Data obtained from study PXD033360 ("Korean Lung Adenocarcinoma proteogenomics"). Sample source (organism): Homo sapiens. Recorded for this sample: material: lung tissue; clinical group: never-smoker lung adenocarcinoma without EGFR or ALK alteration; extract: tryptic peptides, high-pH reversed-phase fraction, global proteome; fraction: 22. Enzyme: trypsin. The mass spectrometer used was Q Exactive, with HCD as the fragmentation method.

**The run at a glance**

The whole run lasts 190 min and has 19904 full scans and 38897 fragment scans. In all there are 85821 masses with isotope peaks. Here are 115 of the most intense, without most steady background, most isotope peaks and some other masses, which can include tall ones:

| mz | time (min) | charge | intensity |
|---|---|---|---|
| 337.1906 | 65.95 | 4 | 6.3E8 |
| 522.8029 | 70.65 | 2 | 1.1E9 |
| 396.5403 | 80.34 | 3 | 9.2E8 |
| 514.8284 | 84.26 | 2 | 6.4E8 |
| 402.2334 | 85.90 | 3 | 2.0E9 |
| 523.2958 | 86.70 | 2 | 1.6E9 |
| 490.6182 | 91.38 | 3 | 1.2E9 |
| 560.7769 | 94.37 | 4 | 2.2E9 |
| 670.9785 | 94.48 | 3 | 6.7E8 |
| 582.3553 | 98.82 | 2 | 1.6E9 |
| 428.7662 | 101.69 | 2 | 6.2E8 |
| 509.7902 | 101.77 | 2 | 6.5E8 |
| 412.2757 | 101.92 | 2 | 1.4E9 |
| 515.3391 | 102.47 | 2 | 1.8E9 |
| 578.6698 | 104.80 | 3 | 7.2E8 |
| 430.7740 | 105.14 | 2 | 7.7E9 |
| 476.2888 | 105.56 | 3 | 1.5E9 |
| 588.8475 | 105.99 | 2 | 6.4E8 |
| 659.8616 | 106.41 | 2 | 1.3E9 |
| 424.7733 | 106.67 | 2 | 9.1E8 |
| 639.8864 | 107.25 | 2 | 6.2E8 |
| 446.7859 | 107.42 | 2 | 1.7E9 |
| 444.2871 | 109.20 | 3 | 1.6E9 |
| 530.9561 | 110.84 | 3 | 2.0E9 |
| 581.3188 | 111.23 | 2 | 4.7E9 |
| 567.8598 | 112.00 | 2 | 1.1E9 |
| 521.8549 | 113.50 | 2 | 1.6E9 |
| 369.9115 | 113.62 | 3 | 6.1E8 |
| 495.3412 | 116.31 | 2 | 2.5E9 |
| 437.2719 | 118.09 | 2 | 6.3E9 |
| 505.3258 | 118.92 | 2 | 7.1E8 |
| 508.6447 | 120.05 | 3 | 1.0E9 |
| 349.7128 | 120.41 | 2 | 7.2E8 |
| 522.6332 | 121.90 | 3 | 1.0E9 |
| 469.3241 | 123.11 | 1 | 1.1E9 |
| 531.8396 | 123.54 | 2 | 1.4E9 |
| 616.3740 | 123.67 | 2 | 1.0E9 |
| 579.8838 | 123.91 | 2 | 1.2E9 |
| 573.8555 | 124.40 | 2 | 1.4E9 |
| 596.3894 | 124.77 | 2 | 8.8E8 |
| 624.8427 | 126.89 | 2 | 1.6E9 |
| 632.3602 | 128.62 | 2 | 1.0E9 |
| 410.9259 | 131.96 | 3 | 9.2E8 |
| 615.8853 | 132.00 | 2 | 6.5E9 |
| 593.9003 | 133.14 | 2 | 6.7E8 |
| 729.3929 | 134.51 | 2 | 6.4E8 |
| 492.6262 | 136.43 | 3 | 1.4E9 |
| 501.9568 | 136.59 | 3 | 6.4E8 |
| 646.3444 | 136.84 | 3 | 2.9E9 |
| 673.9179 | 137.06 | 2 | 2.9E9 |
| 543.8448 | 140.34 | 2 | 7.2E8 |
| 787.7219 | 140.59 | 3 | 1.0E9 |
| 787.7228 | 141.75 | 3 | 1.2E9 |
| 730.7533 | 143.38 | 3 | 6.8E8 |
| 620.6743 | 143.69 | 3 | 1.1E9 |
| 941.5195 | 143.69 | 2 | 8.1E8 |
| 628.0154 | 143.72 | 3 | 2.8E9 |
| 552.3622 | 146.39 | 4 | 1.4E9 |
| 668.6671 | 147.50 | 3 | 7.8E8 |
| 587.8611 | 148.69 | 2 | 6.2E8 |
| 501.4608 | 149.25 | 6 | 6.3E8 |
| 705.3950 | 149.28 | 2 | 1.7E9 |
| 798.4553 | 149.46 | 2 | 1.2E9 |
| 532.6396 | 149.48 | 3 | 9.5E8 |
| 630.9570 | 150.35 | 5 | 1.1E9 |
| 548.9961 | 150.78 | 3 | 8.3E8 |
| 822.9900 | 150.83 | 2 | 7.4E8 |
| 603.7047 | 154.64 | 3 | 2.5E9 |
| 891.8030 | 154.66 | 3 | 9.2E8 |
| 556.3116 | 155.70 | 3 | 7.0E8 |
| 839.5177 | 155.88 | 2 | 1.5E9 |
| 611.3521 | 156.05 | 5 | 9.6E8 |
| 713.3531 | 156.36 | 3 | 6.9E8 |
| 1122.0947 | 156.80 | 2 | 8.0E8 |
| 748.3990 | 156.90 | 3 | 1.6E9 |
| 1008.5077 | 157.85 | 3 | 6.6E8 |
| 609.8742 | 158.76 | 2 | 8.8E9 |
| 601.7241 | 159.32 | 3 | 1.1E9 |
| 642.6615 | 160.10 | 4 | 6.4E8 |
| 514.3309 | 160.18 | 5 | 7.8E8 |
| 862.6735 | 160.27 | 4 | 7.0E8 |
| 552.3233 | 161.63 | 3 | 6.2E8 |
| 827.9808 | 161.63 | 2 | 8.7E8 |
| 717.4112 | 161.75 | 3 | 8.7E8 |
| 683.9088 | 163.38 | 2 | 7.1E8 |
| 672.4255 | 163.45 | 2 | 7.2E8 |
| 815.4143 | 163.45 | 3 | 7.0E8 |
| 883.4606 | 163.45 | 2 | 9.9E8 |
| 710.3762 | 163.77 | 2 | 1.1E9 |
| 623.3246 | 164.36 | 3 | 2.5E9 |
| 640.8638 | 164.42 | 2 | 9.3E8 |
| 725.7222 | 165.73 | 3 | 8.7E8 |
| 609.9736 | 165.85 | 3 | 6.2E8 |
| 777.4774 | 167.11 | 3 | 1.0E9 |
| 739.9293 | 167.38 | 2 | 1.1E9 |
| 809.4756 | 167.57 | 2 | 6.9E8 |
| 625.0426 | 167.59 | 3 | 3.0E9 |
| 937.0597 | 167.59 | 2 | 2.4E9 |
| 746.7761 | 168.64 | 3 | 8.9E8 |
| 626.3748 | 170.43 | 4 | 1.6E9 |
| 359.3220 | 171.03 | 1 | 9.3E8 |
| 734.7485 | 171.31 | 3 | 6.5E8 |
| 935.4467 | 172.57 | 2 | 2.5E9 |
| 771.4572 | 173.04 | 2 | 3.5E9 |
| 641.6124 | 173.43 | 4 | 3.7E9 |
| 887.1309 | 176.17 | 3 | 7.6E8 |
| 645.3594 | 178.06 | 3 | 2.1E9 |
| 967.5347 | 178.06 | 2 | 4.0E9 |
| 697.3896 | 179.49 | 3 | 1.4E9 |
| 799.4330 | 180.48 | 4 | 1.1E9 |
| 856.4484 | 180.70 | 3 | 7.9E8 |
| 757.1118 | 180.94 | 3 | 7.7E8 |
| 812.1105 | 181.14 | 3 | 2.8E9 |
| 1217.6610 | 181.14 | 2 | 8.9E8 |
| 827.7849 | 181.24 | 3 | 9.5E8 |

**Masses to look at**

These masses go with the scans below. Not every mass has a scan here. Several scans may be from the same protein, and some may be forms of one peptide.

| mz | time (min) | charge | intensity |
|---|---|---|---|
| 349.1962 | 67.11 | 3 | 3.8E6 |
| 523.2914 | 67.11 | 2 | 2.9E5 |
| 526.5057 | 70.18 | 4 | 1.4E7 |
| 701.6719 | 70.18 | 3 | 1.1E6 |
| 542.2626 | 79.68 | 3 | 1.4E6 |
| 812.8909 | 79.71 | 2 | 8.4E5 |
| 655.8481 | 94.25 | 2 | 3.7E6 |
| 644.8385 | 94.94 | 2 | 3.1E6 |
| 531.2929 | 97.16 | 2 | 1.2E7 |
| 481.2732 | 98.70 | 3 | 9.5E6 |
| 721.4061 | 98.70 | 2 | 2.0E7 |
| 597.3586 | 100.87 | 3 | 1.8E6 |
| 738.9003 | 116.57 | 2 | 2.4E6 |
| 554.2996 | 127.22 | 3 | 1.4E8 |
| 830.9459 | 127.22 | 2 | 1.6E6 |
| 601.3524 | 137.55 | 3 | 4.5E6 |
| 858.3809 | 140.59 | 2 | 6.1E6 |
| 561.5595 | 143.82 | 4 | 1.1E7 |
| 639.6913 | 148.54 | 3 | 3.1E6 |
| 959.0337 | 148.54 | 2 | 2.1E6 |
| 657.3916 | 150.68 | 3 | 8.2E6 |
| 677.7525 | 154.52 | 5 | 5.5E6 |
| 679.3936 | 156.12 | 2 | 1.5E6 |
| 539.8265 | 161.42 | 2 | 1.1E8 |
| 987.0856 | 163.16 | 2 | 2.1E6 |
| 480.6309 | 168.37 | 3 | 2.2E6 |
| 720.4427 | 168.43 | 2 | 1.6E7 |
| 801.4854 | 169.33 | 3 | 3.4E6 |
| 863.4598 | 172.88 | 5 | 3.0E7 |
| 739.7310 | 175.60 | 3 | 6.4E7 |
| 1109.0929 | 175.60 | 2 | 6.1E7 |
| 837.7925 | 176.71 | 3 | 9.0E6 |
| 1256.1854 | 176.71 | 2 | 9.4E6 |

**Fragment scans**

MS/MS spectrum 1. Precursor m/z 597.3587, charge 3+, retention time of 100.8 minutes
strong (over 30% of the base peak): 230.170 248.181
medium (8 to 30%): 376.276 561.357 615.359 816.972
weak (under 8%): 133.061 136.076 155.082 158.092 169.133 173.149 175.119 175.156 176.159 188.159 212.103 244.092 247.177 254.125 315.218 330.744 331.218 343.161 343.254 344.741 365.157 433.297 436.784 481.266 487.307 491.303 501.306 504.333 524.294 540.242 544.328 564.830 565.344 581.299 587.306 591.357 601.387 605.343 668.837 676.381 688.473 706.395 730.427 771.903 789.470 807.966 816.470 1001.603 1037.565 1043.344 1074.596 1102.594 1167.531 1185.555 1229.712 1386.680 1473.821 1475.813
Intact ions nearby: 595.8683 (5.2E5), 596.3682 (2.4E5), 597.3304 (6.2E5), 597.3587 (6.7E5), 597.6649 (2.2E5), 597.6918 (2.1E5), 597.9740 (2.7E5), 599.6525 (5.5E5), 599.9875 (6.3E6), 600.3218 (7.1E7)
Possible sequences:
#1 (tmt)-TK(tmt)PSELDQGK(tmt), 0.99
Protein: Rab-like protein 2A (RABL2A, Q9UBK7) (or a close relative)
Fragment assignments:
m/z 376.276: y1 +K(tmt)
m/z 433.297: y2 +G
m/z 561.357: y3 +Q
m/z 676.381: y4 +D
m/z 789.470: y5 +L
m/z 1102.594: y8 +PSE
m/z 730.427: y9++ +K(tmt)
m/z 331.218: b1 +(tmt)-T
m/z 688.473: b2 +K(tmt)
m/z 344.741: b2++
m/z 436.784: b4++ +PS
m/z 1001.603: b5 +E
m/z 501.306: b5++
m/z 1229.712: b7 +LD
m/z 615.359: b7++
m/z 544.328: y3-NH3
m/z 591.357: p-H2O+++
m/z 230.170: cleaved tag

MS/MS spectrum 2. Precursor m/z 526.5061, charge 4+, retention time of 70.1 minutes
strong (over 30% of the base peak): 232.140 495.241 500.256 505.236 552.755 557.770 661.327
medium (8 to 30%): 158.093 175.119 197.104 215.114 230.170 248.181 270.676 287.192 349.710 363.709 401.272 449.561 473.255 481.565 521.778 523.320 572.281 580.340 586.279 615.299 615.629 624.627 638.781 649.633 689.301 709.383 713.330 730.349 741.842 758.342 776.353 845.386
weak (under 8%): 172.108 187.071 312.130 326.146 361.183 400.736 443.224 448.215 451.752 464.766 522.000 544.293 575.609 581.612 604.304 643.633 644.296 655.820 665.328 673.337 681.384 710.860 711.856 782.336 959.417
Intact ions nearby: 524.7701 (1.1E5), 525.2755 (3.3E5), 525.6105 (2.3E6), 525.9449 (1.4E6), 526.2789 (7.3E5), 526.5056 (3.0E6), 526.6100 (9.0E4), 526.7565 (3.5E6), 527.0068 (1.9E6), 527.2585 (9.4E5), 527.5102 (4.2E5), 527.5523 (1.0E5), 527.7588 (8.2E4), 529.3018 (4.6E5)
Possible sequences:
#1 (tmt)-GPRGETGDDGRDGVGSEGR, 0.99
Protein: Collagen alpha-3(VI) chain (COL6A3, P12111)
Fragment assignments:
m/z 175.119: y1 +R
m/z 232.140: y2 +G
m/z 361.183: y3 +E
m/z 448.215: y4 +S
m/z 505.236: y5 +G
m/z 604.304: y6 +V
m/z 661.327: y7 +G
m/z 776.353: y8 +D
m/z 495.241: y10++ +GR
m/z 552.755: y11++ +D
m/z 638.781: y13++ +GD
m/z 689.301: y14++ +T
m/z 782.336: y16++ +GE
m/z 287.192: b1 +(tmt)-G
m/z 270.676: b3++ +PR
m/z 363.709: b5++ +GE
m/z 500.256: b8++ +TGD
m/z 557.770: b9++ +D
m/z 586.279: b10++ +G
m/z 443.224: b11+++ +R
m/z 481.565: b12+++ +D
m/z 581.612: b16+++
m/z 624.627: b17+++ +E
m/z 643.633: b18+++ +G
m/z 158.093: y1-NH3
m/z 215.114: y2-NH3
m/z 644.296: y7-NH3
m/z 758.342: y8-H2O
m/z 523.320: b3-NH3
m/z 580.340: b4-NH3
m/z 709.383: b5-NH3
m/z 655.820: b11-NH3++
m/z 713.330: b12-NH3++
m/z 741.842: b13-NH3++
m/z 522.000: p-H2O++++
m/z 187.071: internal GE
m/z 230.170: cleaved tag

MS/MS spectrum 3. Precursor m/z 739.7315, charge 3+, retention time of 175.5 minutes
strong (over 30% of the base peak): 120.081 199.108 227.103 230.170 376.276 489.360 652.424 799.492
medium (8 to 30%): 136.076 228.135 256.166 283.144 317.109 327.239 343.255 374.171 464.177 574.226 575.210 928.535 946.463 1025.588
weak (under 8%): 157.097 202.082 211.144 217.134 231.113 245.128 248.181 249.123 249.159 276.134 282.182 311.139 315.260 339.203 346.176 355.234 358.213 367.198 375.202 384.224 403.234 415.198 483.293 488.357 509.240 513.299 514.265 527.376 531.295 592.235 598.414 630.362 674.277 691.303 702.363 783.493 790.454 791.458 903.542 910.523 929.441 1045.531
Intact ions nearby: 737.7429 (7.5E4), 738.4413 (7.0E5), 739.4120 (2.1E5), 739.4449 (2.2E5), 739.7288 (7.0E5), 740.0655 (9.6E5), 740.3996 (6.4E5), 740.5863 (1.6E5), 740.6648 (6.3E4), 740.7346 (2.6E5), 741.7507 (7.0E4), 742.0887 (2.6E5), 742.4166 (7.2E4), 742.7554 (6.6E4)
Possible sequences:
#1 VGVVQFSNDVFPEFYLK(tmt), 0.99
Protein: Collagen alpha-3(VI) chain (COL6A3, P12111)
Fragment assignments:
m/z 376.276: y1 +K(tmt)
m/z 489.360: y2 +L
m/z 652.424: y3 +Y
m/z 799.492: y4 +F
m/z 928.535: y5 +E
m/z 1025.588: y6 +P
m/z 513.299: y6++
m/z 157.097: b2 +VG
m/z 256.166: b3 +V
m/z 355.234: b4 +V
m/z 483.293: b5 +Q
m/z 630.362: b6 +F
m/z 946.463: b9 +SND
m/z 1045.531: b10 +V
m/z 910.523: y5-H2O
m/z 929.441: b9-NH3
m/z 327.239: a4
m/z 199.108: internal PE-CO
m/z 202.082: internal SN
m/z 217.134: internal FP-CO
m/z 227.103: internal PE
m/z 228.135: internal VQ
m/z 245.128: internal FP
m/z 276.134: internal QF
m/z 283.144: internal FY-CO
m/z 311.139: internal FY
m/z 317.109: internal SND
m/z 374.171: internal FPE
m/z 375.202: internal VQF
m/z 384.224: internal GVVQ
m/z 464.177: internal FSND
m/z 120.081: imm. F
m/z 136.076: imm. Y
m/z 230.170: cleaved tag

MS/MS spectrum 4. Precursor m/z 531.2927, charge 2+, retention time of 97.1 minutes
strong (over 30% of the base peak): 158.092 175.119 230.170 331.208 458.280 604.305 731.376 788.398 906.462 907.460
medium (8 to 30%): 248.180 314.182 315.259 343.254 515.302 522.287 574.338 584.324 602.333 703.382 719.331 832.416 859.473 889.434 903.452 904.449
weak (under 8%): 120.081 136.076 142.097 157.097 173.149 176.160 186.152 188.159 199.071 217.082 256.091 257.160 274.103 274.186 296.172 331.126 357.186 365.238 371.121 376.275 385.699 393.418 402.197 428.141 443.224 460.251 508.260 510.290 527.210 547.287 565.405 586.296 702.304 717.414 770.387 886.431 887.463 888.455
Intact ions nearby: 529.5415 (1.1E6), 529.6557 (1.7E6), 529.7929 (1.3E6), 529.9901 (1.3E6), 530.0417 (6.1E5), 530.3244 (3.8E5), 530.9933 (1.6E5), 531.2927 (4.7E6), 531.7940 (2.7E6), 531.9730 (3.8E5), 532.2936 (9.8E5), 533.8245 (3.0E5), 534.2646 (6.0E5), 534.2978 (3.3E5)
Possible sequences:
#1 (tmt)-LDGSEGVR, 0.99
Protein: Collagen alpha-3(VI) chain (COL6A3, P12111)
Fragment assignments:
m/z 175.119: y1 +R
m/z 274.186: y2 +V
m/z 331.208: y3 +G
m/z 460.251: y4 +E
m/z 547.287: y5 +S
m/z 604.305: y6 +G
m/z 719.331: y7 +D
m/z 343.254: b1 +(tmt)-L
m/z 458.280: b2 +D
m/z 515.302: b3 +G
m/z 602.333: b4 +S
m/z 731.376: b5 +E
m/z 788.398: b6 +G
m/z 887.463: b7 +V
m/z 158.092: y1-NH3
m/z 257.160: y2-NH3
m/z 314.182: y3-NH3
m/z 443.224: y4-NH3
m/z 586.296: y6-H2O
m/z 702.304: y7-NH3
m/z 584.324: b4-H2O
m/z 770.387: b6-H2O
m/z 315.259: a1
m/z 574.338: a4
m/z 703.382: a5
m/z 859.473: a7
m/z 522.287: p-H2O++
m/z 157.097: internal GV
m/z 199.071: internal SE-H2O
m/z 217.082: internal SE
m/z 256.091: internal GSE-H2O
m/z 274.103: internal GSE
m/z 331.126: internal GSEG
m/z 230.170: cleaved tag

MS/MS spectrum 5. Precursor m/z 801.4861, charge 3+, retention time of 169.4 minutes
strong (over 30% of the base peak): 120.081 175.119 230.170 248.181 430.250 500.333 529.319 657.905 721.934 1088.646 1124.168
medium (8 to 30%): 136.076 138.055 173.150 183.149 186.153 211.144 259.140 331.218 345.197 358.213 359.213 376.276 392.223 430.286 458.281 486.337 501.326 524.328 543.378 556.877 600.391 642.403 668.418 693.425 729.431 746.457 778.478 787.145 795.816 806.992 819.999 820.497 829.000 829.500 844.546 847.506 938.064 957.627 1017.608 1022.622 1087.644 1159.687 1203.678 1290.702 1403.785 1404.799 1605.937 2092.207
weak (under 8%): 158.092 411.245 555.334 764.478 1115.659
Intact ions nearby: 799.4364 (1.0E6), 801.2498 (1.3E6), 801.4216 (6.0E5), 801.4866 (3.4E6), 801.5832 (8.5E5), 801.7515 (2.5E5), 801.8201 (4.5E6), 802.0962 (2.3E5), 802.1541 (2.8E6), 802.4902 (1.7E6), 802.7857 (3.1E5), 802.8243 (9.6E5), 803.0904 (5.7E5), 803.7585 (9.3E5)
Possible sequences:
#1 (tmt)-EAVLK(tmt)LSDAGITPLFLTR, 0.99
Protein: Collagen alpha-3(VI) chain (COL6A3, P12111)
Fragment assignments:
m/z 175.119: y1 +R
m/z 746.457: y6
m/z 847.506: y7 +T
m/z 1017.608: y9 +GI
m/z 1088.646: y10 +A
m/z 1203.678: y11 +D
m/z 1290.702: y12 +S
m/z 1403.785: y13 +L
m/z 1022.622: y17++
m/z 359.213: b1 +(tmt)-E
m/z 430.250: b2 +A
m/z 529.319: b3 +V
m/z 642.403: b4 +L
m/z 500.333: b5++ +K(tmt)
m/z 556.877: b6++ +L
m/z 600.391: b7++ +S
m/z 657.905: b8++ +D
m/z 693.425: b9++ +A
m/z 721.934: b10++ +G
m/z 778.478: b11++ +I
m/z 829.000: b12++ +T
m/z 158.092: y1-NH3
m/z 259.140: y2-NH3
m/z 729.431: y6-NH3
m/z 829.500: y7-H2O
m/z 819.999: b12-H2O++
m/z 331.218: a1
m/z 501.326: a3
m/z 795.816: p-NH3+++
m/z 183.149: internal PL-CO
m/z 211.144: internal PL
m/z 358.213: internal PLF
m/z 120.081: imm. F
m/z 230.170: cleaved tag
m/z 820.497: b12-H2O++ 13C
m/z 1404.799: y13 13C

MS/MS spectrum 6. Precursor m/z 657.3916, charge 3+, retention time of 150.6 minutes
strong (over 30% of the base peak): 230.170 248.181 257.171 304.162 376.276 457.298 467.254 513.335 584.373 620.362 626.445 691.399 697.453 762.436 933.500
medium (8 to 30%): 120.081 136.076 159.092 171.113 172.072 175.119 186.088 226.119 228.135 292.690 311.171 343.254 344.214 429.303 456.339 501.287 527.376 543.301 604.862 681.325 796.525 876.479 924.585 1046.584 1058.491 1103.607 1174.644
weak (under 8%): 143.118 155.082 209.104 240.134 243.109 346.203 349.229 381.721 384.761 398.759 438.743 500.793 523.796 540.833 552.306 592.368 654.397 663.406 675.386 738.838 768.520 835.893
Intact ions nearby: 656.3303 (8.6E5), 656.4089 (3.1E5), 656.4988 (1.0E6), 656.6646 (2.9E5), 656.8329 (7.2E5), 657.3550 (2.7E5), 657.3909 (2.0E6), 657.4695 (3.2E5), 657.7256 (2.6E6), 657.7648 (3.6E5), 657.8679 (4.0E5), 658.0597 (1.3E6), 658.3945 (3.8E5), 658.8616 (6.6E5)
Possible sequences:
#1 (tmt)-NLYAANGIGAVLAHK(tmt), 0.99
Protein: RNA polymerase-associated protein CTR9 homolog (CTR9, Q6PD62)
Fragment assignments:
m/z 376.276: y1 +K(tmt)
m/z 513.335: y2 +H
m/z 257.171: y2++
m/z 584.373: y3 +A
m/z 292.690: y3++
m/z 697.453: y4 +L
m/z 349.229: y4++
m/z 796.525: y5 +V
m/z 924.585: y7 +GA
m/z 344.214: b1 +(tmt)-N
m/z 457.298: b2 +L
m/z 620.362: b3 +Y
m/z 691.399: b4 +A
m/z 762.436: b5 +A
m/z 876.479: b6 +N
m/z 933.500: b7 +G
m/z 1046.584: b8 +I
m/z 1103.607: b9 +G
m/z 1174.644: b10 +A
m/z 429.303: a2
m/z 592.368: a3
m/z 663.406: a4
m/z 143.118: internal GI-CO
m/z 171.113: internal GI
m/z 172.072: internal NG
m/z 186.088: internal AN
m/z 209.104: internal AH
m/z 228.135: internal GIG
m/z 243.109: internal ANG
m/z 136.076: imm. Y
m/z 230.170: cleaved tag

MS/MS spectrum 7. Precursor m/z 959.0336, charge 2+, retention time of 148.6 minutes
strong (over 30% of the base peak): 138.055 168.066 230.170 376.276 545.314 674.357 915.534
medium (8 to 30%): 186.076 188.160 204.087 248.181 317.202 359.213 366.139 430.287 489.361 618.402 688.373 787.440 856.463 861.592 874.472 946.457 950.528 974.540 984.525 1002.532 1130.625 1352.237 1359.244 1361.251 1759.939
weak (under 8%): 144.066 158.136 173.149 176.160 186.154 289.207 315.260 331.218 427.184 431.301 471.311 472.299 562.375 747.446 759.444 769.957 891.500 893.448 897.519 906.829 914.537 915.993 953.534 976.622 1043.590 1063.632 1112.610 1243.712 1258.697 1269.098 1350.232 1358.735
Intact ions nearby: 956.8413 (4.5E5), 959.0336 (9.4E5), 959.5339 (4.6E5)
Possible sequences:
#1 (tmt)-SLDEISQPAQ(deam)ELK(tmt), 0.99
Protein: Collagen alpha-3(VI) chain (COL6A3, P12111)
Fragment assignments:
m/z 376.276: y1 +K(tmt)
m/z 489.361: y2 +L
m/z 618.402: y3 +E
m/z 747.446: y4 +Q(deam)
m/z 915.534: y6 +PA
m/z 1043.590: y7 +Q
m/z 1130.625: y8 +S
m/z 1243.712: y9 +I
m/z 317.202: b1 +(tmt)-S
m/z 430.287: b2 +L
m/z 545.314: b3 +D
m/z 674.357: b4 +E
m/z 787.440: b5 +I
m/z 874.472: b6 +S
m/z 1002.532: b7 +Q
m/z 897.519: y6-H2O
m/z 1112.610: y8-H2O
m/z 856.463: b6-H2O
m/z 984.525: b7-H2O
m/z 289.207: a1
m/z 759.444: a5
m/z 974.540: a7
m/z 950.528: p-NH3++
m/z 427.184: internal PAQ(deam)E
m/z 230.170: cleaved tag

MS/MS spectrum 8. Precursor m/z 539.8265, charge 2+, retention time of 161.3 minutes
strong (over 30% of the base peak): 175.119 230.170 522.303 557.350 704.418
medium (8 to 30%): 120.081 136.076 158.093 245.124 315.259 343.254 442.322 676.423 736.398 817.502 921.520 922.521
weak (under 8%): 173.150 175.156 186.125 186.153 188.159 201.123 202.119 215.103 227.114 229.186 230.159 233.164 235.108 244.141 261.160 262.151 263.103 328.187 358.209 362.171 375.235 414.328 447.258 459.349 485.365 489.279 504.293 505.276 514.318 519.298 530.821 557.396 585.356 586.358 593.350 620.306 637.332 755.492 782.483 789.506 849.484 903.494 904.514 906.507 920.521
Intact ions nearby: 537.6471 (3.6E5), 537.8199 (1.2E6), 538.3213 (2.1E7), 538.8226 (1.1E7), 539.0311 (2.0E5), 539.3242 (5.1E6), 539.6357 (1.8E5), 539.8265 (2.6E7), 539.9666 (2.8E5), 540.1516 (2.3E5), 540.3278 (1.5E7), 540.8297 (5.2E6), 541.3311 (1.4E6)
Possible sequences:
#1 (tmt)-LVDFLSR, 0.99
Protein: Collagen alpha-3(VI) chain (COL6A3, P12111)
Fragment assignments:
m/z 175.119: y1 +R
m/z 262.151: y2 +S
m/z 375.235: y3 +L
m/z 522.303: y4 +F
m/z 637.332: y5 +D
m/z 736.398: y6 +V
m/z 343.254: b1 +(tmt)-L
m/z 442.322: b2 +V
m/z 557.350: b3 +D
m/z 704.418: b4 +F
m/z 817.502: b5 +L
m/z 158.093: y1-NH3
m/z 244.141: y2-H2O
m/z 245.124: y2-NH3
m/z 358.209: y3-NH3
m/z 504.293: y4-H2O
m/z 505.276: y4-NH3
m/z 620.306: y5-NH3
m/z 315.259: a1
m/z 414.328: a2
m/z 676.423: a4
m/z 789.506: a5
m/z 530.821: p-H2O++
m/z 201.123: internal LS
m/z 215.103: internal VD
m/z 233.164: internal FL-CO
m/z 235.108: internal DF-CO
m/z 261.160: internal FL
m/z 263.103: internal DF
m/z 362.171: internal VDF
m/z 120.081: imm. F
m/z 230.170: cleaved tag

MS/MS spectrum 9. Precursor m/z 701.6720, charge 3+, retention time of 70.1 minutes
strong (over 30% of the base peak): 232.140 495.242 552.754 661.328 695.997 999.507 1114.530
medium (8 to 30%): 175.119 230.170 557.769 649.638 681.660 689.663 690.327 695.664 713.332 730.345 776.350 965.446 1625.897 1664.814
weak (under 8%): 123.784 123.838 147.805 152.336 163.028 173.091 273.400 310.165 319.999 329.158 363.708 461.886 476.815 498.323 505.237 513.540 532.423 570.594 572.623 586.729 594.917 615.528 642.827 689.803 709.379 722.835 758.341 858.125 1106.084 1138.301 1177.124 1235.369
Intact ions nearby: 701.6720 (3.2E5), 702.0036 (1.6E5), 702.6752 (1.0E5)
Same neutral mass as scan 2, in a different charge state and at about the same time. Recurring here: that scan's b9++, y1, y2, y5, y7, y8, y10++ and y11++.
Possible sequences:
#1 (tmt)-GPRGETGDDGRDGVGSEGR, 0.90
Protein: Collagen alpha-3(VI) chain (COL6A3, P12111)
Fragment assignments:
m/z 175.119: y1 +R
m/z 232.140: y2 +G
m/z 505.237: y5 +GSE
m/z 661.328: y7 +GV
m/z 776.350: y8 +D
m/z 495.242: y10++ +GR
m/z 552.754: y11++ +D
m/z 363.708: b5++
m/z 999.507: b8 +TGD
m/z 1114.530: b9 +D
m/z 557.769: b9++
m/z 758.341: y8-H2O
m/z 709.379: b5-NH3
m/z 713.332: b12-NH3++
m/z 695.664: p-H2O+++
m/z 695.997: p-NH3+++
m/z 329.158: internal DGR
m/z 230.170: cleaved tag

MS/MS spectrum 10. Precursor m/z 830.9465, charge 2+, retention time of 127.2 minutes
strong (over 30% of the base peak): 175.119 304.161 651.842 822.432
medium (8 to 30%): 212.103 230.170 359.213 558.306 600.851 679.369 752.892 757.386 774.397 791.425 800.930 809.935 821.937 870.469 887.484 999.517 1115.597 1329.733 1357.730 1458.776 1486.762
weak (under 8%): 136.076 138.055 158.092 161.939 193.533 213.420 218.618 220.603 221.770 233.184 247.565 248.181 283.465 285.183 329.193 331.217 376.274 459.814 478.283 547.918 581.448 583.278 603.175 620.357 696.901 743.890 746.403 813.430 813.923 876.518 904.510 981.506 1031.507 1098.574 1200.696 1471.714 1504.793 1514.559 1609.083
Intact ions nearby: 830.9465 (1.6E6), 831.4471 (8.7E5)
Possible sequences:
#1 (tmt)-EFRELPNIEER, 0.99
Protein: Collagen alpha-3(VI) chain (COL6A3, P12111)
Fragment assignments:
m/z 175.119: y1 +R
m/z 304.161: y2 +E
m/z 757.386: y6
m/z 870.469: y7 +L
m/z 999.517: y8 +E
m/z 651.842: y10++ +FR
m/z 359.213: b1 +(tmt)-E
m/z 791.425: b4 +FRE
m/z 904.510: b5 +L
m/z 1115.597: b7 +PN
m/z 558.306: b7++
m/z 1357.730: b9 +IE
m/z 679.369: b9++
m/z 1486.762: b10 +E
m/z 743.890: b10++
m/z 158.092: y1-NH3
m/z 981.506: y8-H2O
m/z 774.397: b4-NH3
m/z 887.484: b5-NH3
m/z 1098.574: b7-NH3
m/z 331.217: a1
m/z 478.283: a2
m/z 876.518: a5
m/z 1329.733: a9
m/z 1458.776: a10
m/z 821.937: p-H2O++
m/z 822.432: p-NH3++
m/z 212.103: internal PN
m/z 230.170: cleaved tag

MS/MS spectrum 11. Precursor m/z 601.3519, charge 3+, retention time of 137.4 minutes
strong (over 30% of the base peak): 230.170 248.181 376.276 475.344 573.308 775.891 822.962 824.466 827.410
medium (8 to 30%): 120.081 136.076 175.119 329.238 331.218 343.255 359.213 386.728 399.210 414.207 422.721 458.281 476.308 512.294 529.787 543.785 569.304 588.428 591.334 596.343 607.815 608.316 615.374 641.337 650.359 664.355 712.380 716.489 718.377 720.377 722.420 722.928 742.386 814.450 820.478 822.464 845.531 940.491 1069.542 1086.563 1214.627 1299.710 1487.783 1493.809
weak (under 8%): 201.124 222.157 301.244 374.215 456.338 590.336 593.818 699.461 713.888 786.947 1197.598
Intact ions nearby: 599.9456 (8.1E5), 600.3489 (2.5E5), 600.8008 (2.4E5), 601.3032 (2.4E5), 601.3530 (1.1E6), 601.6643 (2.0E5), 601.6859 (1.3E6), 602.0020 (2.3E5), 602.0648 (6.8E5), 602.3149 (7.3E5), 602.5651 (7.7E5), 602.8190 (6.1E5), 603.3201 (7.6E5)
Possible sequences:
#1 (tmt)-EVDRDIEQIVK(tmt), 0.99
Protein: LysM and putative peptidoglycan-binding domain-containing protein 3 (LYSMD3, Q7Z3D4)
Fragment assignments:
m/z 376.276: y1 +K(tmt)
m/z 475.344: y2 +V
m/z 588.428: y3 +I
m/z 716.489: y4 +Q
m/z 845.531: y5 +E
m/z 615.374: y8++ +RDI
m/z 722.420: y10++ +VD
m/z 359.213: b1 +(tmt)-E
m/z 458.281: b2 +V
m/z 573.308: b3 +D
m/z 422.721: b5++ +RD
m/z 1086.563: b7 +IE
m/z 543.785: b7++
m/z 1214.627: b8 +Q
m/z 607.815: b8++
m/z 664.355: b9++ +I
m/z 713.888: b10++ +V
m/z 699.461: y4-NH3
m/z 712.380: b4-NH3
m/z 827.410: b5-NH3
m/z 414.207: b5-NH3++
m/z 940.491: b6-NH3
m/z 1069.542: b7-NH3
m/z 1197.598: b8-NH3
m/z 331.218: a1
m/z 230.170: cleaved tag
m/z 608.316: b8++ 13C
m/z 722.928: y10++ 13C
Probable co-eluting peptide: (tmt)-VFDENK(tmt)EDDLTELSHR [z=4] - y1 175.119, y3 399.210, b2 476.308, y4 512.294, b3 591.334, y5 641.337, b4 720.377, y6 742.386

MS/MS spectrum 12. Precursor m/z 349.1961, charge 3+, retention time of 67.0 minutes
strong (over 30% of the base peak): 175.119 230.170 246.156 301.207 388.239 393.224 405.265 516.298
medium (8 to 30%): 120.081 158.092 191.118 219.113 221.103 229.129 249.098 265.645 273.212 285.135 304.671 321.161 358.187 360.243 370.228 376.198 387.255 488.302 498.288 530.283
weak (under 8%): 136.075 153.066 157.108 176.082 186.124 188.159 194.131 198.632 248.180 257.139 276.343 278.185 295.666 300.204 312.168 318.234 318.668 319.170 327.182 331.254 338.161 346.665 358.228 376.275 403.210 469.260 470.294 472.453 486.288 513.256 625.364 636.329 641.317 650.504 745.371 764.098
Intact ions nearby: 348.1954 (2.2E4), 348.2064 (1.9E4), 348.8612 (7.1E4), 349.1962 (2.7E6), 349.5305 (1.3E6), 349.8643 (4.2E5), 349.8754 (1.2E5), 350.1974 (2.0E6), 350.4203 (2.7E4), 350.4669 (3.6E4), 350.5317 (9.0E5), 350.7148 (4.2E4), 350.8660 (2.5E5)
Possible sequences:
#1 (tmt)-ASQHFAR, 0.99
Protein: Collagen alpha-3(VI) chain (COL6A3, P12111)
Fragment assignments:
m/z 175.119: y1 +R
m/z 246.156: y2 +A
m/z 393.224: y3 +F
m/z 530.283: y4 +H
m/z 265.645: y4++
m/z 745.371: y6 +SQ
m/z 301.207: b1 +(tmt)-A
m/z 388.239: b2 +S
m/z 516.298: b3 +Q
m/z 327.182: b4++ +H
m/z 157.108: y1-H2O
m/z 158.092: y1-NH3
m/z 229.129: y2-NH3
m/z 376.198: y3-NH3
m/z 513.256: y4-NH3
m/z 641.317: y5-NH3
m/z 321.161: y5-NH3++
m/z 370.228: b2-H2O
m/z 498.288: b3-H2O
m/z 636.329: b4-NH3
m/z 318.668: b4-NH3++
m/z 273.212: a1
m/z 360.243: a2
m/z 488.302: a3
m/z 191.118: internal FA-CO
m/z 219.113: internal FA
m/z 257.139: internal HF-CO
m/z 285.135: internal HF
m/z 120.081: imm. F
m/z 230.170: cleaved tag

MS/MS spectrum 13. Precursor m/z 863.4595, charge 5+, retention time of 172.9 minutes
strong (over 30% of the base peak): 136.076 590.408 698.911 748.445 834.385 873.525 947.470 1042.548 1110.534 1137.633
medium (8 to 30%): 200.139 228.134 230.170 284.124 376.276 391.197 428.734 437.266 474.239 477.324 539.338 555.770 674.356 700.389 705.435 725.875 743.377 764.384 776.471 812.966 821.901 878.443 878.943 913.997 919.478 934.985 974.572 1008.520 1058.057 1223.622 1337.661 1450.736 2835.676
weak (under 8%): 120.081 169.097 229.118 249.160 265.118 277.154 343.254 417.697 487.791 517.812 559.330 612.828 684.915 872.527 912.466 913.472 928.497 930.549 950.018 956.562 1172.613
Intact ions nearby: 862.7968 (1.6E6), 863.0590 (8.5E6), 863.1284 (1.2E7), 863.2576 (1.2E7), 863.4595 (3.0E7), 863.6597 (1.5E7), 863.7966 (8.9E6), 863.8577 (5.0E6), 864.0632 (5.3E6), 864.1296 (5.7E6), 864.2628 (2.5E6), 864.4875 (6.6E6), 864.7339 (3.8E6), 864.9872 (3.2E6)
Possible sequences:
#1 (tmt)-LLASTRYPPPAVESDAADIVFLIDSSEGVRPDGFAHIR with an M+2 precursor, 0.90
Protein: Collagen alpha-3(VI) chain (COL6A3, P12111)
Fragment assignments:
m/z 700.389: y6
m/z 912.466: y8 +PD
m/z 612.828: y11++ +GVR
m/z 764.384: y14++ +SSE
m/z 821.901: y15++ +D
m/z 878.443: y16++ +I
m/z 934.985: y17++ +L
m/z 1008.520: y18++ +F
m/z 1058.057: y19++ +V
m/z 343.254: b1 +(tmt)-L
m/z 517.812: b7++
m/z 698.911: b11++
m/z 748.445: b12++ +V
m/z 812.966: b13++ +E
m/z 913.997: b15++ +SD
m/z 1042.548: b18++ +AAD
m/z 120.081: imm. F
m/z 136.076: imm. Y
m/z 230.170: cleaved tag
m/z 878.943: y16++ 13C
m/z 913.472: y8 13C

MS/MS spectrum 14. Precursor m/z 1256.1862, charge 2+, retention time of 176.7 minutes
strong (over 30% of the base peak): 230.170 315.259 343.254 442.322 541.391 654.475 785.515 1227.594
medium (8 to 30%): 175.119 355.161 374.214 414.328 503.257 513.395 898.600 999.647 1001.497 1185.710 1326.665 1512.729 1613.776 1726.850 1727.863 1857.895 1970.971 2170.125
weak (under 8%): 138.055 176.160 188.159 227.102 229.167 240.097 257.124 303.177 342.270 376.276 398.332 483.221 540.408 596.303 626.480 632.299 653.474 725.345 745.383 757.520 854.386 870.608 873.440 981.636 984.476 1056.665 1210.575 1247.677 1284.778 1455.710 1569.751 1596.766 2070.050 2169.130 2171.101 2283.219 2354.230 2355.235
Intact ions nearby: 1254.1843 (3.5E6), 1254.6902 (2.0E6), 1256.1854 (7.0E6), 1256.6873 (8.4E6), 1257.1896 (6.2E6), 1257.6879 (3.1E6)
Possible sequences:
#1 (tmt)-IVVLMLTGEVPEQQLEEAQR, 0.99
Protein: Collagen alpha-3(VI) chain (COL6A3, P12111)
Fragment assignments:
m/z 175.119: y1 +R
m/z 303.177: y2 +Q
m/z 374.214: y3 +A
m/z 503.257: y4 +E
m/z 632.299: y5 +E
m/z 745.383: y6 +L
m/z 873.440: y7 +Q
m/z 1001.497: y8 +Q
m/z 1227.594: y10 +PE
m/z 1326.665: y11 +V
m/z 1455.710: y12 +E
m/z 1512.729: y13 +G
m/z 1613.776: y14 +T
m/z 1726.850: y15 +L
m/z 1857.895: y16 +M
m/z 1970.971: y17 +L
m/z 2070.050: y18 +V
m/z 2169.130: y19 +V
m/z 343.254: b1 +(tmt)-I
m/z 442.322: b2 +V
m/z 541.391: b3 +V
m/z 654.475: b4 +L
m/z 785.515: b5 +M
m/z 898.600: b6 +L
m/z 999.647: b7 +T
m/z 1056.665: b8 +G
m/z 1185.710: b9 +E
m/z 1284.778: b10 +V
m/z 984.476: y8-NH3
m/z 1210.575: y10-NH3
m/z 981.636: b7-H2O
m/z 315.259: a1
m/z 414.328: a2
m/z 513.395: a3
m/z 626.480: a4
m/z 757.520: a5
m/z 870.608: a6
m/z 1247.677: p-NH3++
m/z 227.102: internal PE
m/z 257.124: internal QQ
m/z 355.161: internal PEQ
m/z 483.221: internal PEQQ
m/z 596.303: internal PEQQL
m/z 725.345: internal PEQQLE
m/z 230.170: cleaved tag
m/z 1727.863: y15 13C
m/z 2170.125: y19 13C

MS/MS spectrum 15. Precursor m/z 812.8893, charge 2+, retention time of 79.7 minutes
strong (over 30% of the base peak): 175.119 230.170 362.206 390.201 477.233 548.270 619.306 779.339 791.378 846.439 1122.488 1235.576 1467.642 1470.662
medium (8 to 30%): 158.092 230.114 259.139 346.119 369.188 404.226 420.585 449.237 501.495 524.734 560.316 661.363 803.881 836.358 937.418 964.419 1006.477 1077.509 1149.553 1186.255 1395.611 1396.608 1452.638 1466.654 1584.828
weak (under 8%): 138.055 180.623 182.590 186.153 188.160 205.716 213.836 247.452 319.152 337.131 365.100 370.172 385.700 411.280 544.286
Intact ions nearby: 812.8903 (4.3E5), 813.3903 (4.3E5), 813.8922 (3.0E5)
Possible sequences:
#1 (tmt)-C(cam)SAAC(cam)GQTGVQTR, 0.99
Protein: Cartilage intermediate layer protein 1 (CILP, O75339)
Fragment assignments:
m/z 175.119: y1 +R
m/z 404.226: y3 +QT
m/z 560.316: y5 +GV
m/z 661.363: y6 +T
m/z 846.439: y8 +GQ
m/z 1006.477: y9 +C(cam)
m/z 1077.509: y10 +A
m/z 1235.576: y12 +SA
m/z 390.201: b1 +(tmt)-C(cam)
m/z 477.233: b2 +S
m/z 548.270: b3 +A
m/z 619.306: b4 +A
m/z 779.339: b5 +C(cam)
m/z 836.358: b6 +G
m/z 964.419: b7 +Q
m/z 1122.488: b9 +TG
m/z 158.092: y1-NH3
m/z 259.139: y2-NH3
m/z 362.206: a1
m/z 449.237: a2
m/z 803.881: p-H2O++
m/z 230.114: internal QT
m/z 346.119: internal C(cam)GQ
m/z 230.170: cleaved tag

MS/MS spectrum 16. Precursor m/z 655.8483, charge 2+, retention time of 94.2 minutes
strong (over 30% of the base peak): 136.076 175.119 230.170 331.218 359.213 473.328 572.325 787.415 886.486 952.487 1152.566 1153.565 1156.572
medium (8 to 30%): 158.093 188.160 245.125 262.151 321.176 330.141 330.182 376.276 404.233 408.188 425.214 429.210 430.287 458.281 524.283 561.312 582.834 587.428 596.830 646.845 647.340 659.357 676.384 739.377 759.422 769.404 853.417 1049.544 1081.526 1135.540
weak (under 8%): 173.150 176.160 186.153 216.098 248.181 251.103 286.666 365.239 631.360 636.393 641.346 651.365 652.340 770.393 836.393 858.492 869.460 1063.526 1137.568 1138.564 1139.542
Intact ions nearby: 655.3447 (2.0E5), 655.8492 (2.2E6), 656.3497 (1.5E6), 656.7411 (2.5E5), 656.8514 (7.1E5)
Possible sequences:
#1 (tmt)-EVNSQVYSR, 0.99
Protein: Probable phospholipid-transporting ATPase IIA (ATP9A, O75110)
Fragment assignments:
m/z 175.119: y1 +R
m/z 262.151: y2 +S
m/z 425.214: y3 +Y
m/z 524.283: y4 +V
m/z 652.340: y5 +Q
m/z 739.377: y6 +S
m/z 853.417: y7 +N
m/z 952.487: y8 +V
m/z 359.213: b1 +(tmt)-E
m/z 458.281: b2 +V
m/z 572.325: b3 +N
m/z 659.357: b4 +S
m/z 787.415: b5 +Q
m/z 886.486: b6 +V
m/z 1049.544: b7 +Y
m/z 158.093: y1-NH3
m/z 245.125: y2-NH3
m/z 408.188: y3-NH3
m/z 836.393: y7-NH3
m/z 641.346: b4-H2O
m/z 769.404: b5-H2O
m/z 770.393: b5-NH3
m/z 869.460: b6-NH3
m/z 331.218: a1
m/z 430.287: a2
m/z 631.360: a4
m/z 759.422: a5
m/z 858.492: a6
m/z 646.845: p-H2O++
m/z 647.340: p-NH3++
m/z 216.098: internal SQ
m/z 251.103: internal YS
m/z 330.141: internal NSQ
m/z 429.210: internal VNSQ
m/z 136.076: imm. Y
m/z 230.170: cleaved tag

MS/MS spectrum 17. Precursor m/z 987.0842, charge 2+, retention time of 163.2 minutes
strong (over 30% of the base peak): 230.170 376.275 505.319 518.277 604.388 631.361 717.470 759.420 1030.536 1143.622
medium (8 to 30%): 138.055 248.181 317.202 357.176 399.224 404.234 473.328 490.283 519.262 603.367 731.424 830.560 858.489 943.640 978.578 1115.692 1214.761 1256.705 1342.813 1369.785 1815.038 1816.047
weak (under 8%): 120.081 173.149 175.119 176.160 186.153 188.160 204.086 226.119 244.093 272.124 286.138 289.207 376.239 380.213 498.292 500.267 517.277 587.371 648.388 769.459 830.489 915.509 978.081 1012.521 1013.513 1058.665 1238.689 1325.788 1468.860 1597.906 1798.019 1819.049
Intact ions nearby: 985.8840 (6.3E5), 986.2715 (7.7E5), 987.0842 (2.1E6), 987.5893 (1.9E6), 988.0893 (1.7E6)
Possible sequences:
#1 (tmt)-SSNIQVGDLIIVEK(tmt), 0.99
Protein: Probable phospholipid-transporting ATPase IIA (ATP9A, O75110)
Fragment assignments:
m/z 376.275: y1 +K(tmt)
m/z 505.319: y2 +E
m/z 604.388: y3 +V
m/z 717.470: y4 +I
m/z 830.560: y5 +I
m/z 943.640: y6 +L
m/z 1058.665: y7 +D
m/z 1115.692: y8 +G
m/z 1214.761: y9 +V
m/z 1342.813: y10 +Q
m/z 317.202: b1 +(tmt)-S
m/z 404.234: b2 +S
m/z 518.277: b3 +N
m/z 631.361: b4 +I
m/z 759.420: b5 +Q
m/z 858.489: b6 +V
m/z 915.509: b7 +G
m/z 1030.536: b8 +D
m/z 1143.622: b9 +L
m/z 1256.705: b10 +I
m/z 1369.785: b11 +I
m/z 1468.860: b12 +V
m/z 1597.906: b13 +E
m/z 1325.788: y10-NH3
m/z 500.267: b3-H2O
m/z 1012.521: b8-H2O
m/z 1013.513: b8-NH3
m/z 1238.689: b10-H2O
m/z 289.207: a1
m/z 376.239: a2
m/z 490.283: a3
m/z 603.367: a4
m/z 731.424: a5
m/z 830.489: a6
m/z 978.081: p-H2O++
m/z 978.578: p-NH3++
m/z 272.124: internal VGD
m/z 286.138: internal GDL
m/z 399.224: internal GDLI
m/z 230.170: cleaved tag

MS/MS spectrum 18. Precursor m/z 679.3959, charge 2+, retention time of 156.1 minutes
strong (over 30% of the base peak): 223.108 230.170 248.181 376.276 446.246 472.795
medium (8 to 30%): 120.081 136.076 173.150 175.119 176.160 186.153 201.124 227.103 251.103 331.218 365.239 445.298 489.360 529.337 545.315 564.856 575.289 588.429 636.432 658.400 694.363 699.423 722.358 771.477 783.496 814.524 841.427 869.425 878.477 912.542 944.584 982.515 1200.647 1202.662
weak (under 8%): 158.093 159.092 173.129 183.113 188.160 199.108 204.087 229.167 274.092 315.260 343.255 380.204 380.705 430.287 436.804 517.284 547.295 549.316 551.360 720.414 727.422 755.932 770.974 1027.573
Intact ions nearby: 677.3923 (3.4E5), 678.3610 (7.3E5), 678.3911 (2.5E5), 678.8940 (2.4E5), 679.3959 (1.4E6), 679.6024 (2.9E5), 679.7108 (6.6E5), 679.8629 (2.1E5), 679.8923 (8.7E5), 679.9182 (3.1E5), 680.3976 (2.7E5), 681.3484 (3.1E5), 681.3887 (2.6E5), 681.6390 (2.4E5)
Possible sequences:
#1 (tmt)-TDEFFLK(tmt), 0.90
Protein: Collagen alpha-3(VI) chain (COL6A3, P12111)
Fragment assignments:
m/z 376.276: y1 +K(tmt)
m/z 489.360: y2 +L
m/z 636.432: y3 +F
m/z 783.496: y4 +F
m/z 912.542: y5 +E
m/z 1027.573: y6 +D
m/z 331.218: b1 +(tmt)-T
m/z 446.246: b2 +D
m/z 575.289: b3 +E
m/z 722.358: b4 +F
m/z 869.425: b5 +F
m/z 982.515: b6 +L
m/z 547.295: a3
m/z 694.363: a4
m/z 841.427: a5
m/z 120.081: imm. F
m/z 230.170: cleaved tag

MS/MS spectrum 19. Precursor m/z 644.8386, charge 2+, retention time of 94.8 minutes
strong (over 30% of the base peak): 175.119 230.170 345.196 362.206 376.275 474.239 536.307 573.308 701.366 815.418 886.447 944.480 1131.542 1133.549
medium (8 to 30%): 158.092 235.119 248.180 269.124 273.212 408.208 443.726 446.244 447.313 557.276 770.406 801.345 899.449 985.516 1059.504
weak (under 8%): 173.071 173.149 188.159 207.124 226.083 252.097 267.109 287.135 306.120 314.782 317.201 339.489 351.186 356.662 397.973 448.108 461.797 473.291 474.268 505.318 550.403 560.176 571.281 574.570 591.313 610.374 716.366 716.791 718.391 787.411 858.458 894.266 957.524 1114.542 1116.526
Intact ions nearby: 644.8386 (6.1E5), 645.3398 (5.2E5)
Possible sequences:
#1 (tmt)-DEVQNAVQ(deam)R, 0.99
Protein: Collagen alpha-3(VI) chain (COL6A3, P12111)
Fragment assignments:
m/z 175.119: y1 +R
m/z 474.268: y4 +AVQ(deam)
m/z 716.366: y6 +QN
m/z 944.480: y8 +EV
m/z 345.196: b1 +(tmt)-D
m/z 474.239: b2 +E
m/z 573.308: b3 +V
m/z 701.366: b4 +Q
m/z 886.447: b6 +NA
m/z 985.516: b7 +V
m/z 158.092: y1-NH3
m/z 287.135: y2-NH3
m/z 571.281: y5-NH3
m/z 317.201: a1
m/z 446.244: a2
m/z 957.524: a7
m/z 230.170: cleaved tag

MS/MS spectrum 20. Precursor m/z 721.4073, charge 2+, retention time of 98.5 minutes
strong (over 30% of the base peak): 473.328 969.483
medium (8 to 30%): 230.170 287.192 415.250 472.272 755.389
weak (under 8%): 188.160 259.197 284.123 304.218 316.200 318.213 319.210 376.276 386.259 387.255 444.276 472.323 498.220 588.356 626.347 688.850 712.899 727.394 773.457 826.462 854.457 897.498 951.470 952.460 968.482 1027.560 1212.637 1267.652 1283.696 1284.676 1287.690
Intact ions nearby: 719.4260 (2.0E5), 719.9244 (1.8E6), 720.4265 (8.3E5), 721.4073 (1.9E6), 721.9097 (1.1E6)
Possible sequences:
#1 (tmt)-GQGPGEVDPK(tmt), 0.99
Protein: NADH dehydrogenase [ubiquinone] 1 beta subcomplex subunit 7 (NDUFB7, P17568)
Fragment assignments:
m/z 376.276: y1 +K(tmt)
m/z 473.328: y2 +P
m/z 588.356: y3 +D
m/z 1027.560: y8
m/z 287.192: b1 +(tmt)-G
m/z 415.250: b2 +Q
m/z 472.272: b3 +G
m/z 626.347: b5 +PG
m/z 755.389: b6 +E
m/z 854.457: b7 +V
m/z 969.483: b8 +D
m/z 951.470: b8-H2O
m/z 952.460: b8-NH3
m/z 259.197: a1
m/z 387.255: a2
m/z 444.276: a3
m/z 727.394: a6
m/z 826.462: a7
m/z 712.899: p-NH3++
m/z 284.123: internal PGE
m/z 498.220: internal PGEVD
m/z 230.170: cleaved tag

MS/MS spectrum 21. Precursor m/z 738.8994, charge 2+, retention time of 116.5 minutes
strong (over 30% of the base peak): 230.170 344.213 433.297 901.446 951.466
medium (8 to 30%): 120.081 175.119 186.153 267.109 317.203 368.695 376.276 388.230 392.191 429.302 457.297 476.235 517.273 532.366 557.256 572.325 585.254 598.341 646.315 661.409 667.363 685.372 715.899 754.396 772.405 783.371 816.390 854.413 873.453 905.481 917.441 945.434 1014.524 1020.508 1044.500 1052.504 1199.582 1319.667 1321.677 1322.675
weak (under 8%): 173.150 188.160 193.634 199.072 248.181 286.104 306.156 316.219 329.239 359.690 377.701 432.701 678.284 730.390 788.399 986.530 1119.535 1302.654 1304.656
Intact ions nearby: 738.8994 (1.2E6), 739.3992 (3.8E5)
Possible sequences:
#1 (tmt)-NIDS(fo)EEVGK(tmt), 0.90
Protein: Collagen alpha-3(VI) chain (COL6A3, P12111)
Fragment assignments:
m/z 376.276: y1 +K(tmt)
m/z 433.297: y2 +G
m/z 532.366: y3 +V
m/z 661.409: y4 +E
m/z 905.481: y6 +S(fo)E
m/z 1020.508: y7 +D
m/z 344.213: b1 +(tmt)-N
m/z 457.297: b2 +I
m/z 572.325: b3 +D
m/z 816.390: b5 +S(fo)E
m/z 945.434: b6 +E
m/z 1044.500: b7 +V
m/z 316.219: a1
m/z 429.302: a2
m/z 788.399: a5
m/z 917.441: a6
m/z 730.390: p-NH3++
m/z 230.170: cleaved tag

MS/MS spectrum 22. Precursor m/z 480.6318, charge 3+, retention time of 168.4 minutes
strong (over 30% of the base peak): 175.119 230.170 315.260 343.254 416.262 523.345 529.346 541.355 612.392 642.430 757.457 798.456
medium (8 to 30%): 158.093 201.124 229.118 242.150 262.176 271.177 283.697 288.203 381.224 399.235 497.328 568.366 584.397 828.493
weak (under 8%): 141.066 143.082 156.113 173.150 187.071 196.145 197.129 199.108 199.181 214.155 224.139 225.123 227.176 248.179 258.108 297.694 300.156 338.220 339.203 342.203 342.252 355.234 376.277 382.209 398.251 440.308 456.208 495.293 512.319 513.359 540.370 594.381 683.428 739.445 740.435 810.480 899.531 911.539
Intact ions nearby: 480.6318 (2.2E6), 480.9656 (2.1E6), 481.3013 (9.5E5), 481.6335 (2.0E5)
Possible sequences:
#1 (tmt)-LPTAADLLQIR, 0.99
Protein: Probable phospholipid-transporting ATPase IIA (ATP9A, O75110)
Fragment assignments:
m/z 175.119: y1 +R
m/z 288.203: y2 +I
m/z 416.262: y3 +Q
m/z 529.346: y4 +L
m/z 642.430: y5 +L
m/z 757.457: y6 +D
m/z 828.493: y7 +A
m/z 899.531: y8 +A
m/z 343.254: b1 +(tmt)-L
m/z 440.308: b2 +P
m/z 541.355: b3 +T
m/z 612.392: b4 +A
m/z 683.428: b5 +A
m/z 798.456: b6 +D
m/z 911.539: b7 +L
m/z 158.093: y1-NH3
m/z 271.177: y2-NH3
m/z 398.251: y3-H2O
m/z 399.235: y3-NH3
m/z 512.319: y4-NH3
m/z 739.445: y6-H2O
m/z 740.435: y6-NH3
m/z 810.480: y7-H2O
m/z 523.345: b3-H2O
m/z 594.381: b4-H2O
m/z 315.260: a1
m/z 513.359: a3
m/z 584.397: a4
m/z 143.082: internal AA
m/z 187.071: internal AD
m/z 199.108: internal PT
m/z 199.181: internal LL-CO
m/z 201.124: internal DL-CO
m/z 214.155: internal LQ-CO
m/z 227.176: internal LL
m/z 229.118: internal DL
m/z 242.150: internal LQ
m/z 258.108: internal AAD
m/z 300.156: internal ADL
m/z 342.203: internal DLL
m/z 355.234: internal LLQ
m/z 456.208: internal PTAAD
m/z 230.170: cleaved tag

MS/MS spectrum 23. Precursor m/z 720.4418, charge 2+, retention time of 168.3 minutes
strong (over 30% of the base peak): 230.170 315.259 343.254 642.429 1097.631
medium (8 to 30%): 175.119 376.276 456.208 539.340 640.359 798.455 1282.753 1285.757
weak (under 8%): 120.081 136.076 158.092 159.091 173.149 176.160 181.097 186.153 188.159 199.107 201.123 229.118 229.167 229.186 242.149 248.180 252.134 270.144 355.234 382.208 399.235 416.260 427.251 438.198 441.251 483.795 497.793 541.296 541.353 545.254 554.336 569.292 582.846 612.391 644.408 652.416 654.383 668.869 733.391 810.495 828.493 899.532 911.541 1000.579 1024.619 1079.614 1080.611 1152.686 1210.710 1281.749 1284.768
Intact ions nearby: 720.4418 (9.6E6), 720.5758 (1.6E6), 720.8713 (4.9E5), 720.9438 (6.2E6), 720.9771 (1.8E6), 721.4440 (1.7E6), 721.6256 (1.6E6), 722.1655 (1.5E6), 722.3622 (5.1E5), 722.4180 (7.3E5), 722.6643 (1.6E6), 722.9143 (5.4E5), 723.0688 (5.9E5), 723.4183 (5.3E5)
Same neutral mass as scan 22, in a different charge state and at about the same time. Recurring here: that scan's b4, b6, b7, y1, y3, y5, y7 and y8.
Possible sequences:
#1 (tmt)-LPTAADLLQIR, 0.99
Protein: Probable phospholipid-transporting ATPase IIA (ATP9A, O75110)
Fragment assignments:
m/z 175.119: y1 +R
m/z 416.260: y3 +QI
m/z 642.429: y5 +LL
m/z 828.493: y7 +AD
m/z 899.532: y8 +A
m/z 1000.579: y9 +T
m/z 1097.631: y10 +P
m/z 343.254: b1 +(tmt)-L
m/z 541.353: b3 +PT
m/z 612.391: b4 +A
m/z 798.455: b6 +AD
m/z 911.541: b7 +L
m/z 1024.619: b8 +L
m/z 1152.686: b9 +Q
m/z 158.092: y1-NH3
m/z 399.235: y3-NH3
m/z 1079.614: y10-H2O
m/z 1080.611: y10-NH3
m/z 315.259: a1
m/z 181.097: internal PT-H2O
m/z 199.107: internal PT
m/z 201.123: internal DL-CO
m/z 229.118: internal DL
m/z 242.149: internal LQ
m/z 252.134: internal PTA-H2O
m/z 270.144: internal PTA
m/z 355.234: internal LLQ
m/z 456.208: internal PTAAD
m/z 569.292: internal PTAADL
m/z 230.170: cleaved tag

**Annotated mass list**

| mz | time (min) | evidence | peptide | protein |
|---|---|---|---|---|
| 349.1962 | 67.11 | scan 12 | (tmt)-ASQHFAR | COL6A3 |
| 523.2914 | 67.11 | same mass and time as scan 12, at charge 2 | (tmt)-ASQHFAR | COL6A3 |
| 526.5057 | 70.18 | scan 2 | (tmt)-GPRGETGDDGRDGVGSEGR | COL6A3 |
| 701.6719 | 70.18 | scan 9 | (tmt)-GPRGETGDDGRDGVGSEGR | COL6A3 |
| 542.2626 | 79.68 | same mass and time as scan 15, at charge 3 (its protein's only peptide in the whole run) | (tmt)-C(cam)SAAC(cam)GQTGVQTR | CILP (rests on one peptide) |
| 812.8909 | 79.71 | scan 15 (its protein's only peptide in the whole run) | (tmt)-C(cam)SAAC(cam)GQTGVQTR | CILP (rests on one peptide) |
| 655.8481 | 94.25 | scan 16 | (tmt)-EVNSQVYSR | ATP9A |
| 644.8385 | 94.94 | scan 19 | (tmt)-DEVQNAVQ(deam)R | COL6A3 |
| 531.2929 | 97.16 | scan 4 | (tmt)-LDGSEGVR | COL6A3 |
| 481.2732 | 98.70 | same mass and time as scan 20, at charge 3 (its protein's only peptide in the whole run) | (tmt)-GQGPGEVDPK(tmt) | NDUFB7 (rests on one peptide) |
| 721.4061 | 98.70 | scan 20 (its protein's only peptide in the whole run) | (tmt)-GQGPGEVDPK(tmt) | NDUFB7 (rests on one peptide) |
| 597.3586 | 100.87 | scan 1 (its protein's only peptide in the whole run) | (tmt)-TK(tmt)PSELDQGK(tmt) | RABL2A (or a close relative) (rests on one peptide) |
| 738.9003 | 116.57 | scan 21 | (tmt)-NIDS(fo)EEVGK(tmt) | COL6A3 |
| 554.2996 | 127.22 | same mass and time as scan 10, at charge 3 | (tmt)-EFRELPNIEER | COL6A3 |
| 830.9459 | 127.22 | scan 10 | (tmt)-EFRELPNIEER | COL6A3 |
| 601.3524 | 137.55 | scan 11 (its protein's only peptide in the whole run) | (tmt)-EVDRDIEQIVK(tmt) | LYSMD3 (rests on one peptide) |
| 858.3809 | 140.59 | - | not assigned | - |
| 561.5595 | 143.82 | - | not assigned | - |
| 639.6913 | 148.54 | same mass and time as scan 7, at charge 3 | (tmt)-SLDEISQPAQ(deam)ELK(tmt) | COL6A3 |
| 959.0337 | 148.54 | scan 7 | (tmt)-SLDEISQPAQ(deam)ELK(tmt) | COL6A3 |
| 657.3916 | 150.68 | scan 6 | (tmt)-NLYAANGIGAVLAHK(tmt) | CTR9 |
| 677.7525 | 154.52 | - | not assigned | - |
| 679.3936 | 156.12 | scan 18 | (tmt)-TDEFFLK(tmt) | COL6A3 |
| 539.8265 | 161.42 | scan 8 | (tmt)-LVDFLSR | COL6A3 |
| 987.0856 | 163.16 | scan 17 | (tmt)-SSNIQVGDLIIVEK(tmt) | ATP9A |
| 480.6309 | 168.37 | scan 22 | (tmt)-LPTAADLLQIR | ATP9A |
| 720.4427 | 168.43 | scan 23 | (tmt)-LPTAADLLQIR | ATP9A |
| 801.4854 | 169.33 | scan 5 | (tmt)-EAVLK(tmt)LSDAGITPLFLTR | COL6A3 |
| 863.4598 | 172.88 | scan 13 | (tmt)-LLASTRYPPPAVESDAADIVFLIDSSEGVRPDGFAHIR with an M+2 precursor | COL6A3 |
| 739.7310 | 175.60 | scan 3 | VGVVQFSNDVFPEFYLK(tmt) | COL6A3 |
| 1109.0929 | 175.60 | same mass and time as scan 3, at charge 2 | VGVVQFSNDVFPEFYLK(tmt) | COL6A3 |
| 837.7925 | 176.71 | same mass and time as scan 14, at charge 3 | (tmt)-IVVLMLTGEVPEQQLEEAQR | COL6A3 |
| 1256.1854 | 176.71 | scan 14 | (tmt)-IVVLMLTGEVPEQQLEEAQR | COL6A3 |

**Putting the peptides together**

- Scans 2, 3, 4, 5, 7, 8, 9, 10, 12, 13, 14, 18, 19 and 21: 13 peptides of Collagen alpha-3(VI) chain (COL6A3, P12111). These scans cover residues 561-573, 1034-1041, 1293-1301, 1419-1456, 1475-1491, 1598-1608, 1688-1694, 1780-1788, 2288-2306, 2528-2545, 2657-2663, 2698-2704 and 2738-2757 of its 3177 residues.
- Scans 16, 17, 22 and 23: 3 peptides of Probable phospholipid-transporting ATPase IIA (ATP9A, O75110). These scans cover residues 133-141, 152-165 and 210-220 of its 1047 residues.